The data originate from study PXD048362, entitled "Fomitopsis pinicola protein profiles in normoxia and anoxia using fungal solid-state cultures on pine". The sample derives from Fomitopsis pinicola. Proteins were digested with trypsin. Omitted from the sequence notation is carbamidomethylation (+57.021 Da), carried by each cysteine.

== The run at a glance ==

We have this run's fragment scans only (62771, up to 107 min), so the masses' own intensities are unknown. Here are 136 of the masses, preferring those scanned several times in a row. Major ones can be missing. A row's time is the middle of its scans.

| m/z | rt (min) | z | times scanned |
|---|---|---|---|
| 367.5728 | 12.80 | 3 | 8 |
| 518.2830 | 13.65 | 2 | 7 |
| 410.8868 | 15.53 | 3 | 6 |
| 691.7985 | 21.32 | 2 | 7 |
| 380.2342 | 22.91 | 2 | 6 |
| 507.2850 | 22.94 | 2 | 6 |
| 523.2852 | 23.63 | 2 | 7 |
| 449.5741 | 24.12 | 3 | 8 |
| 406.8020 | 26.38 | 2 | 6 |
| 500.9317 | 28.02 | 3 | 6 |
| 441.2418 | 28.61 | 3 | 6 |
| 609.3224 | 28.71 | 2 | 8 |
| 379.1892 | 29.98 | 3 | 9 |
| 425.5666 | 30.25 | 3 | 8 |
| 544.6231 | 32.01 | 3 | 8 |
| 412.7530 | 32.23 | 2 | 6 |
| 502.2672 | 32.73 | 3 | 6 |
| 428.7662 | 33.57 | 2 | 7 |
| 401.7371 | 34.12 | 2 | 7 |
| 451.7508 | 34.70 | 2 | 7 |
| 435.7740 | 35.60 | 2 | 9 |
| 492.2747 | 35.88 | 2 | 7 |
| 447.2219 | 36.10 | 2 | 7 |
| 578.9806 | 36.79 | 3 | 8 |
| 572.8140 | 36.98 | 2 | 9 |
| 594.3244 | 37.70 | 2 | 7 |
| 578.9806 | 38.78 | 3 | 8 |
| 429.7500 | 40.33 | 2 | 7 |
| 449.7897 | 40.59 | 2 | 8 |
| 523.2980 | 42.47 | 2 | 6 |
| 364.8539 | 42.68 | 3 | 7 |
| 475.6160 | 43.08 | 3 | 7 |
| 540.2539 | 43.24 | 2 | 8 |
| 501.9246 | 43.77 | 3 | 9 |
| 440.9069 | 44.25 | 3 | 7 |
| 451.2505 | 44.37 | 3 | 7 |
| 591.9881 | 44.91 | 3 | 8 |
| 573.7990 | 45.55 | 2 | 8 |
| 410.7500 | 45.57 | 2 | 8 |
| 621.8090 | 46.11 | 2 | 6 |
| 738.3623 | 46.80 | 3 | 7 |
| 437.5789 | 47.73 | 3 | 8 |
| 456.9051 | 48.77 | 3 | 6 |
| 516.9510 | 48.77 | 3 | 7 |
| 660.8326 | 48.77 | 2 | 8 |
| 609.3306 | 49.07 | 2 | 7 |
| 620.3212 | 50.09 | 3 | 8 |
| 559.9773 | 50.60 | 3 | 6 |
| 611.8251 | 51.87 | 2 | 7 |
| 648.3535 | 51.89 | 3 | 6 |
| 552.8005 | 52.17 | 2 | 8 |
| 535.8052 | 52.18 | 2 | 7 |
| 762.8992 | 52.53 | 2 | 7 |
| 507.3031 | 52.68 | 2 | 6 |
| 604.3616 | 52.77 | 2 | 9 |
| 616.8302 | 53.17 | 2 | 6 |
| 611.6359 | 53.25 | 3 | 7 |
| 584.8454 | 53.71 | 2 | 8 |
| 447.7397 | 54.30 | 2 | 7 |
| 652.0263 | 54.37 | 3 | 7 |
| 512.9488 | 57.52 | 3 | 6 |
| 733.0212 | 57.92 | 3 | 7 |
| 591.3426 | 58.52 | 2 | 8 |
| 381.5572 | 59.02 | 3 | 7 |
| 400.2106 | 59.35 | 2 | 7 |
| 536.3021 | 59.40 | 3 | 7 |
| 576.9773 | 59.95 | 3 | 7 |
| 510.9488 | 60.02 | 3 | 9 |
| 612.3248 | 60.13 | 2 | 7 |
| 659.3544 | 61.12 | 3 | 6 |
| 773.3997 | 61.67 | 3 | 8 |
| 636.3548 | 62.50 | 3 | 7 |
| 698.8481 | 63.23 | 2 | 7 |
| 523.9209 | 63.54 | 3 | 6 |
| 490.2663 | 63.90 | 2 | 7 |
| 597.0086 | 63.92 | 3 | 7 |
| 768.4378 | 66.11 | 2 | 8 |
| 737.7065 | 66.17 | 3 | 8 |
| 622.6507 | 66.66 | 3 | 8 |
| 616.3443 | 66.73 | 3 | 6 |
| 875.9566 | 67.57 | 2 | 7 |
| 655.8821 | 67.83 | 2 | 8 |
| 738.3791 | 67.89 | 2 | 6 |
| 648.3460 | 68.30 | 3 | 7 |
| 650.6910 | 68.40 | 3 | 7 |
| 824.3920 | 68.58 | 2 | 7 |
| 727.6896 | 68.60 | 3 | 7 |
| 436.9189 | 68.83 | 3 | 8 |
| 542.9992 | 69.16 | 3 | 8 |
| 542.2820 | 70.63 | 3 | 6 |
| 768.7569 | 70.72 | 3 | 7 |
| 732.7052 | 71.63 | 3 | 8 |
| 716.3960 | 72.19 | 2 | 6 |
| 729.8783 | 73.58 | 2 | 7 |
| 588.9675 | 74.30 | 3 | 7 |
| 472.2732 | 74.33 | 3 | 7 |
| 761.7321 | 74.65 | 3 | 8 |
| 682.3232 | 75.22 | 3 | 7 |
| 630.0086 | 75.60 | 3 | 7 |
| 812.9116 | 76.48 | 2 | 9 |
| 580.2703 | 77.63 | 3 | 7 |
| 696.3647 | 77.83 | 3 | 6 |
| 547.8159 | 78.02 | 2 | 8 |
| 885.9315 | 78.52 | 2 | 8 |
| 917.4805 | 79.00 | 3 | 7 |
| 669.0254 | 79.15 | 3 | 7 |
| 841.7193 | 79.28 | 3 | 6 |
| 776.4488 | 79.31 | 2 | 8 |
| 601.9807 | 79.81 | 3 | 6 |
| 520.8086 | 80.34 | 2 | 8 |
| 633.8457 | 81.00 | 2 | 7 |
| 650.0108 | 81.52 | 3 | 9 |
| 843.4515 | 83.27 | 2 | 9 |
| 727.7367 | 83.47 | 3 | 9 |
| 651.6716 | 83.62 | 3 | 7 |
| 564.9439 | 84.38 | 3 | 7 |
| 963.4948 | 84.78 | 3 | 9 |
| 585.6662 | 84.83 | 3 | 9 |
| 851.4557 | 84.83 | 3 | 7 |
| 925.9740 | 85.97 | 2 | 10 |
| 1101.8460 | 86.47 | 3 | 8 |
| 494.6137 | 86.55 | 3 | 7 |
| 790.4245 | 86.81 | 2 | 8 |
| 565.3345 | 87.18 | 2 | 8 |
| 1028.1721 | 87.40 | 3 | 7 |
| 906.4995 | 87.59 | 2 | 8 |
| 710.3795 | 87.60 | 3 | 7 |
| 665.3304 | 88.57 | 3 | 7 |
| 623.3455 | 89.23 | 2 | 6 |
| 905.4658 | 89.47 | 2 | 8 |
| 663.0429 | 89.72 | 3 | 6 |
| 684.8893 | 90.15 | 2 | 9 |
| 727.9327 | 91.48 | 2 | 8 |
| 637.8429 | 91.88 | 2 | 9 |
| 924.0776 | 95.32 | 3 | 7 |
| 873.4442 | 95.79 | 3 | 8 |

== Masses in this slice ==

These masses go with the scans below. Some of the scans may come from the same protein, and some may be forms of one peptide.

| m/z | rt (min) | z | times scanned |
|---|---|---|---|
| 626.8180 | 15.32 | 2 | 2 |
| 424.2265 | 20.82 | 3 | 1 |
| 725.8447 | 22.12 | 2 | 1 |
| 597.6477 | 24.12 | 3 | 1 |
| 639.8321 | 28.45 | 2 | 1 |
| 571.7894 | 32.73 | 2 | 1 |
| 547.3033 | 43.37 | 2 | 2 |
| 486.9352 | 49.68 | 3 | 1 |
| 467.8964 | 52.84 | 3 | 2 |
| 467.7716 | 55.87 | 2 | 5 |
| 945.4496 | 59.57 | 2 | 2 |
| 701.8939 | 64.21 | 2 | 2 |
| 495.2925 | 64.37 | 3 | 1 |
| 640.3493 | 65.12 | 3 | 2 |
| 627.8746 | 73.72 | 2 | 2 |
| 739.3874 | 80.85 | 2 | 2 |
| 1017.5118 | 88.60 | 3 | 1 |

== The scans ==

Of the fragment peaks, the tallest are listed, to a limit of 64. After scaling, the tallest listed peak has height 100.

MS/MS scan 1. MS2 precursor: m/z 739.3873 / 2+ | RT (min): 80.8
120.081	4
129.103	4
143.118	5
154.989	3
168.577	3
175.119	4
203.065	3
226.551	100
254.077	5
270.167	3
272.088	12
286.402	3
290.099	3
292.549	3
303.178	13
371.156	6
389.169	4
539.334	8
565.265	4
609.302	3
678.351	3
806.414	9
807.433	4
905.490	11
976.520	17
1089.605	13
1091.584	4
Peak labels: y1 at 175.12, y2 at 303.18, y4 at 565.27, y5 at 678.35, y6 at 806.41, y7 at 905.49, y8 at 976.52, y9 at 1089.61, b2 at 203.07, b3 at 290.10, b4 at 389.17, b3-H2O at 272.09, b4-H2O at 371.16, immonium F at 120.08
Sequences that fit:
1. DSSVIAVQIFDQR	near certain
From: E3 ubiquitin-protein ligase (FOMPIDRAFT_1017735, S8E4N7, Fomitopsis schrenkii)

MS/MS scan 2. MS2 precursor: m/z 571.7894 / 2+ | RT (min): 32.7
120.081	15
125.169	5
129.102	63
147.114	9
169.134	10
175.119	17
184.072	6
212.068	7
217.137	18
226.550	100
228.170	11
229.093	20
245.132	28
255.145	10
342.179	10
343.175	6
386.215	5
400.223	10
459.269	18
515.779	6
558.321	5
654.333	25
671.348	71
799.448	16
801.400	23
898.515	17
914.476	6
Peak labels: y1 at 175.12, y3 at 386.22, y6 at 654.33, y7 at 801.40, b2 at 229.09, b3 at 342.18, b2-NH3 at 212.07, immonium F at 120.08
Sequences that fit:
1. NNLFGPNPNR	near certain
From: ATPase V1/A1 complex subunit E (FOMPIDRAFT_132605, S8FIK9, Fomitopsis schrenkii)

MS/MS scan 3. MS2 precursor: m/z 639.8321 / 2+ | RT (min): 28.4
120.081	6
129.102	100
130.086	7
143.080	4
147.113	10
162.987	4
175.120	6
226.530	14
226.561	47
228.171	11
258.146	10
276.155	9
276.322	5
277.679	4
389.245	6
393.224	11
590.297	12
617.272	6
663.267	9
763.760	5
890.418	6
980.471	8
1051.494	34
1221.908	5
Peak labels: y1 at 147.11, y2 at 276.16, y3 at 389.25, y9 at 1051.49, y10++ at 590.30, b2 at 228.17, b8 at 890.42, y1-H2O at 129.10, y1-NH3 at 130.09, y2-H2O at 258.15, immonium F at 120.08
Sequences that fit:
1. VKADEEFAIEK	near certain
From: ATPase V1/A1 complex subunit E (FOMPIDRAFT_132605, S8FIK9, Fomitopsis schrenkii)

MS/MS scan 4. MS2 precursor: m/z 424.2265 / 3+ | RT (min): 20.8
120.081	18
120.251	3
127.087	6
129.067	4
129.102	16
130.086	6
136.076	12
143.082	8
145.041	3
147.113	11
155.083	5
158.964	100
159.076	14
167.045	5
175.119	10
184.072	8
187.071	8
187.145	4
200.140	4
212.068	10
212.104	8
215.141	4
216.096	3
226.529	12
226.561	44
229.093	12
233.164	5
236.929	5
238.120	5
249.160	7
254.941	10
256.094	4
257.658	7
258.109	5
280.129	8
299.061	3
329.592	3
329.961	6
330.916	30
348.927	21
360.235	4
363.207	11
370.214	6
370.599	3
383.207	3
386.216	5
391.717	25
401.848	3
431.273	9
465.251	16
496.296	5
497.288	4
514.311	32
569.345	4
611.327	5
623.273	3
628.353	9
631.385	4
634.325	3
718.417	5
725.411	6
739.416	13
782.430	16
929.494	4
Against scan 2, the neutral mass is about 128.09 Da heavier. Recurring here: that scan's b2. Shifted by that mass: scan 2's y3 to 514.31 (y4 here), y6 to 782.43 (y7 here), y7 to 929.49 (y8 here).
Peak labels: y1 at 147.11, y4 at 514.31, y4++ at 257.66, y5 at 628.35, y6 at 725.41, y6++ at 363.21, y7 at 782.43, y7++ at 391.72, y8 at 929.49, y8++ at 465.25, b2 at 229.09, y1-H2O at 129.10, y1-NH3 at 130.09, y4-NH3 at 497.29, y5-NH3 at 611.33, y7-NH3++ at 383.21, b2-NH3 at 212.07, immonium F at 120.08
Sequences that fit:
1. NNLFGPNPNRK	near certain
From: ATPase V1/A1 complex subunit E (FOMPIDRAFT_132605, S8FIK9, Fomitopsis schrenkii)

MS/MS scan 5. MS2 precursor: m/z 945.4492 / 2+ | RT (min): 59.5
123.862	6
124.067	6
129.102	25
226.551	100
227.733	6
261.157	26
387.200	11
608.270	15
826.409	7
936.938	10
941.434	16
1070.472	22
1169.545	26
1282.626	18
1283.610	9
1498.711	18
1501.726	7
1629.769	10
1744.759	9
Peak labels: y2 at 261.16, y5 at 608.27, b3 at 387.20, b7 at 826.41, b8 at 941.43, b9 at 1070.47, b10 at 1169.55, b11 at 1282.63, b13 at 1498.71, b14 at 1629.77, y1-H2O at 129.10, prec-NH3++ at 936.94
Sequences that fit:
1. (+42.01)-TSRPLNDDEVLSEMNK	near certain
From: ATPase V1/A1 complex subunit E (FOMPIDRAFT_132605, S8FIK9, Fomitopsis schrenkii)

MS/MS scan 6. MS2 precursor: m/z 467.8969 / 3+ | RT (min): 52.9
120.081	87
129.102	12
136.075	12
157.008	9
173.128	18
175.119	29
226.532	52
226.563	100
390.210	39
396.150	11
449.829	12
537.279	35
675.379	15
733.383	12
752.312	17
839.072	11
Peak labels: y1 at 175.12, y4 at 390.21, y5 at 537.28, b3 at 396.15, b6 at 752.31, immonium F at 120.08
Sequences that fit:
1. EEHLQDLFGSAR	very likely
From: ATPase V1/A1 complex subunit E (FOMPIDRAFT_132605, S8FIK9, Fomitopsis schrenkii)

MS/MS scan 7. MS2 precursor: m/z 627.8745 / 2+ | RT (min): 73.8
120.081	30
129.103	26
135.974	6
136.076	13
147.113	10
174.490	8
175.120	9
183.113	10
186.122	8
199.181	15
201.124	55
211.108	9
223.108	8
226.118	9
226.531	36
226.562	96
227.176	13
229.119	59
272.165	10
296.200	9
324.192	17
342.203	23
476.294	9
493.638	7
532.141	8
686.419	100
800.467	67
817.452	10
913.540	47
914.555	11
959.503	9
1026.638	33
Peak labels: y1 at 175.12, y6 at 686.42, y7 at 800.47, y8 at 913.54, y9 at 1026.64, b2 at 229.12, b3 at 342.20, b2-H2O at 211.11, b3-H2O at 324.19, a2 at 201.12, internal LL-CO at 199.18, internal LL at 227.18
Sequences that fit:
1. EVLLNPLTISR	near certain
From: Arp2/3 complex 20 kDa (FOMPIDRAFT_1031868, S8E318, Fomitopsis schrenkii)

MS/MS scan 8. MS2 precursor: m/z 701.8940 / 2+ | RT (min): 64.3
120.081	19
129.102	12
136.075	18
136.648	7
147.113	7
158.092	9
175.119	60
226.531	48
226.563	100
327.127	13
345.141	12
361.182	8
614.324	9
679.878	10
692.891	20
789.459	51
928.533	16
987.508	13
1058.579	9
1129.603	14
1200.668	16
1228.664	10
Peak labels: y1 at 175.12, y7 at 789.46, b3 at 345.14, b5 at 614.32, b8 at 987.51, b9 at 1058.58, b10 at 1129.60, b11 at 1228.66, y1-NH3 at 158.09, y8-NH3 at 928.53, b3-H2O at 327.13, a11 at 1200.67, prec-H2O++ at 692.89, immonium Y at 136.08
Sequences that fit:
1. (+42.01)-SNTLRPYLAAVR	near certain
From: Arp2/3 complex 20 kDa (FOMPIDRAFT_1031868, S8E318, Fomitopsis schrenkii)

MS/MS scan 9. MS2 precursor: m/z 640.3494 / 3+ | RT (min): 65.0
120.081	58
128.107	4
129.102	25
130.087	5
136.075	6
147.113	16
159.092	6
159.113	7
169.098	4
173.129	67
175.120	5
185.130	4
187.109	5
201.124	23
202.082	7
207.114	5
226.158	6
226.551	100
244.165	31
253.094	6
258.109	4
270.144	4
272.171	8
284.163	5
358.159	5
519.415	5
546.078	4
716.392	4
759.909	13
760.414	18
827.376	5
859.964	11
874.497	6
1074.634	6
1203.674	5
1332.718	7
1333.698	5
Peak labels: y1 at 147.11, y9 at 874.50, y11 at 1074.63, y12 at 1203.67, y13 at 1332.72, y15++ at 759.91, y17++ at 859.96, b2 at 201.12, b7 at 716.39, y1-H2O at 129.10, y1-NH3 at 130.09, b3-H2O at 284.16, a2 at 173.13, y15++ 13C at 760.41
Sequences that fit:
1. TVTVSVEESLSKDLAGGVK	very likely
From: ATPase V1/A1 complex subunit E (FOMPIDRAFT_132605, S8FIK9, Fomitopsis schrenkii)

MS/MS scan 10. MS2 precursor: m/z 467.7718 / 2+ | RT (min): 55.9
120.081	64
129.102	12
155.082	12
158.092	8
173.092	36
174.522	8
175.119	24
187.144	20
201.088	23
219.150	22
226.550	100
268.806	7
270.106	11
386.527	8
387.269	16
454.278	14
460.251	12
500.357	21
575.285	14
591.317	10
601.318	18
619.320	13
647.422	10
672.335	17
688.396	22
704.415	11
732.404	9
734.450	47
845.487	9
Peak labels: y1 at 175.12, y3 at 387.27, y4 at 500.36, y5 at 647.42, y6 at 734.45, b2 at 201.09, y1-NH3 at 158.09, y7-H2O at 845.49, b3-H2O at 270.11, a2 at 173.09, immonium F at 120.08
Sequences that fit:
1. AESFIVLR	near certain
From: Arp2/3 complex 20 kDa (FOMPIDRAFT_1031868, S8E318, Fomitopsis schrenkii)
Further peaks fit a co-eluting peptide: RVEFSLPDVEGR/3 at m/z 468.58, with y4 at 460.25, b5 at 619.32, y6 at 672.34, b6 at 732.40

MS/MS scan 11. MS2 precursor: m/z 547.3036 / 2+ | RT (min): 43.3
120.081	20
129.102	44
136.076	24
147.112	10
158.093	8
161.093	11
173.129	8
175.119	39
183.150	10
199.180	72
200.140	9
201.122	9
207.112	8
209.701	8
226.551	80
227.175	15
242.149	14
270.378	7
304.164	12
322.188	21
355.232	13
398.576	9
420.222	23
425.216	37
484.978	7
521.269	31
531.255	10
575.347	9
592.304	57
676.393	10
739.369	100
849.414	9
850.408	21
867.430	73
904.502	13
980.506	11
Peak labels: y1 at 175.12, y4 at 420.22, y5 at 521.27, y6 at 592.30, y7 at 739.37, y8 at 867.43, y9 at 980.51, b2 at 227.18, b3 at 355.23, y1-NH3 at 158.09, y8-H2O at 849.41, y8-NH3 at 850.41, y8-H2O++ at 425.22, a2 at 199.18, internal LQ at 242.15, immonium F at 120.08
Sequences that fit:
1. LLQFATGTSR	near certain
From: E3 ubiquitin-protein ligase (FOMPIDRAFT_1017735, S8E4N7, Fomitopsis schrenkii)

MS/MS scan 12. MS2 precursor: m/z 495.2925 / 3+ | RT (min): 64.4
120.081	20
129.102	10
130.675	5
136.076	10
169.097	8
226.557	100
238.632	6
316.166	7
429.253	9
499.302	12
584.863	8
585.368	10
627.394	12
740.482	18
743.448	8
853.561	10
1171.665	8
Peak labels: y4 at 499.30, y5 at 627.39, y6 at 740.48, y7 at 853.56, y10++ at 584.86, internal PAF at 316.17, internal LPAF at 429.25, immonium F at 120.08, y10++ 13C at 585.37
Sequences that fit:
1. SDLPAFLIKPVQR	very likely
From: RhoGEF-domain-containing protein (DAEQUDRAFT_666975, A0A165RQY9, Daedalea quercina)

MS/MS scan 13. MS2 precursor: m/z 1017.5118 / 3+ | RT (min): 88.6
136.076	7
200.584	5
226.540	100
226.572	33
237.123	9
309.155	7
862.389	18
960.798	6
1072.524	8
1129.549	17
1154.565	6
Peak labels: y7 at 862.39, y9 at 1072.52, y10 at 1129.55, b11 at 1154.57
Sequences that fit:
1. VMGPTAQNNLQPQTISQLGPLPSGWEMR	toss-up
From: E3 ubiquitin-protein ligase (FOMPIDRAFT_1017735, S8E4N7, Fomitopsis schrenkii), if the peptide is right

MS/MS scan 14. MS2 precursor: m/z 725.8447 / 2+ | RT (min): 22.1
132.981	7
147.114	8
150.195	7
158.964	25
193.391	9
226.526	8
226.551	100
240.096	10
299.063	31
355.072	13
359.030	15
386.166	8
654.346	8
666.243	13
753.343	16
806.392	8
Peak labels: y1 at 147.11, y6 at 753.34, b3 at 386.17, b2-H2O at 240.10
Sequences that fit:
1. QEQQAIDAQYEK	very likely
From: ATPase V1/A1 complex subunit E (FOMPIDRAFT_132605, S8FIK9, Fomitopsis schrenkii)

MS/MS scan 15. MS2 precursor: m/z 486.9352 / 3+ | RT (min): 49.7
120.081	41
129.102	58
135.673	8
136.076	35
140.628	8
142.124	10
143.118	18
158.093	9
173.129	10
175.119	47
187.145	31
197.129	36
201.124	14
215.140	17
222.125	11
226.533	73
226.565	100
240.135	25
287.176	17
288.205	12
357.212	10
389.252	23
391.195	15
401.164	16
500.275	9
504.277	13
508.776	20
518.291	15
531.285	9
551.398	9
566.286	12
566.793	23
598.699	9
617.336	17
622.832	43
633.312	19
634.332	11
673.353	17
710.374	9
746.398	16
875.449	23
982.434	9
Peak labels: y1 at 175.12, y2 at 288.21, y4++ at 287.18, y8++ at 508.78, y9++ at 566.29, y10++ at 622.83, y11++ at 673.35, b2 at 215.14, y1-NH3 at 158.09, b2-H2O at 197.13, b11-NH3++ at 634.33, a2 at 187.15
Sequences that fit:
1. ITLDNTLDERLR	near certain
From: ATPase V1/A1 complex subunit E (FOMPIDRAFT_132605, S8FIK9, Fomitopsis schrenkii)

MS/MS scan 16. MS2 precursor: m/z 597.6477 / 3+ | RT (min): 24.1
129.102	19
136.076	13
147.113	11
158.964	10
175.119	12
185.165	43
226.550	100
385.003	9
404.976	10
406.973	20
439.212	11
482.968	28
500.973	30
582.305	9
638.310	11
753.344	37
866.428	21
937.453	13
Peak labels: y1 at 147.11, y3 at 439.21, y5 at 638.31, y6 at 753.34, y7 at 866.43, y8 at 937.45, y1-H2O at 129.10, a2 at 185.17, immonium Y at 136.08
Sequences that fit:
1. LVKQEQQAIDAQYEK	very likely
From: ATPase V1/A1 complex subunit E (FOMPIDRAFT_132605, S8FIK9, Fomitopsis schrenkii)

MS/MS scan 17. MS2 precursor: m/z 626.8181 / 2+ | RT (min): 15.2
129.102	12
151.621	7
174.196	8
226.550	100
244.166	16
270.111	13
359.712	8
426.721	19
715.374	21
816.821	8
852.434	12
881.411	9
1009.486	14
Peak labels: y2 at 244.17, y6 at 715.37, y7 at 852.43, y7++ at 426.72, b8 at 881.41, y1-H2O at 129.10, b3-H2O at 270.11
Sequences that fit:
1. (+42.01)-SASLHTQNQPK	very likely
From: E3 ubiquitin-protein ligase (FOMPIDRAFT_1017735, S8E4N7, Fomitopsis schrenkii)

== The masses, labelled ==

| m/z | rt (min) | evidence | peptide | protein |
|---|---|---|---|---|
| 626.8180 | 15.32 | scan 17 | (+42.01)-SASLHTQNQPK | E3 ubiquitin-protein ligase (S8E4N7) |
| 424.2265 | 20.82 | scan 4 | NNLFGPNPNRK | ATPase V1/A1 complex subunit E (S8FIK9) |
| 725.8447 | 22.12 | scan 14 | QEQQAIDAQYEK | ATPase V1/A1 complex subunit E (S8FIK9) |
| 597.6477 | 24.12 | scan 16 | LVKQEQQAIDAQYEK | ATPase V1/A1 complex subunit E (S8FIK9) |
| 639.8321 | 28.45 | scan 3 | VKADEEFAIEK | ATPase V1/A1 complex subunit E (S8FIK9) |
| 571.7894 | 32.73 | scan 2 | NNLFGPNPNR | ATPase V1/A1 complex subunit E (S8FIK9) |
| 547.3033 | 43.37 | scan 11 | LLQFATGTSR | E3 ubiquitin-protein ligase (S8E4N7) |
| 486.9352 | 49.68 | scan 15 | ITLDNTLDERLR | ATPase V1/A1 complex subunit E (S8FIK9) |
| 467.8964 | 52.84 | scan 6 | EEHLQDLFGSAR | ATPase V1/A1 complex subunit E (S8FIK9) |
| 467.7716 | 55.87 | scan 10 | AESFIVLR | Arp2/3 complex 20 kDa (S8E318) |
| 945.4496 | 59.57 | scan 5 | (+42.01)-TSRPLNDDEVLSEMNK | ATPase V1/A1 complex subunit E (S8FIK9) |
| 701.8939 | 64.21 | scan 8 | (+42.01)-SNTLRPYLAAVR | Arp2/3 complex 20 kDa (S8E318) |
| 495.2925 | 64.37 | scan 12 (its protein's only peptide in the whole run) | SDLPAFLIKPVQR | RhoGEF-domain-containing protein (A0A165RQY9) (rests on one peptide) |
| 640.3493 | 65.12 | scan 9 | TVTVSVEESLSKDLAGGVK | ATPase V1/A1 complex subunit E (S8FIK9) |
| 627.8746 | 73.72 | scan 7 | EVLLNPLTISR | Arp2/3 complex 20 kDa (S8E318) |
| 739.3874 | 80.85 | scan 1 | DSSVIAVQIFDQR | E3 ubiquitin-protein ligase (S8E4N7) |
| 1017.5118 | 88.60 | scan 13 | VMGPTAQNNLQPQTISQLGPLPSGWEMR (uncertain) | E3 ubiquitin-protein ligase (S8E4N7), if the peptide is right |

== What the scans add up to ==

- Scans 1, 11 and 17: 3 peptides of E3 ubiquitin-protein ligase (FOMPIDRAFT_1017735, S8E4N7, Fomitopsis schrenkii). These scans cover residues 2-12, 70-82 and 783-792 of its 859 residues. Scan 13 may belong here too.
- Scans 2, 3, 4, 5, 6, 9, 14, 15 and 16: 9 peptides of ATPase V1/A1 complex subunit E (FOMPIDRAFT_132605, S8FIK9, Fomitopsis schrenkii). These scans cover residues 2-17, 35-45, 48-62, 91-102, 165-183, 191-202 and 214-224 of its 227 residues.
- Scans 7, 8 and 10: 3 peptides of Arp2/3 complex 20 kDa (FOMPIDRAFT_1031868, S8E318, Fomitopsis schrenkii). These scans cover residues 2-13, 45-55 and 98-105 of its 195 residues.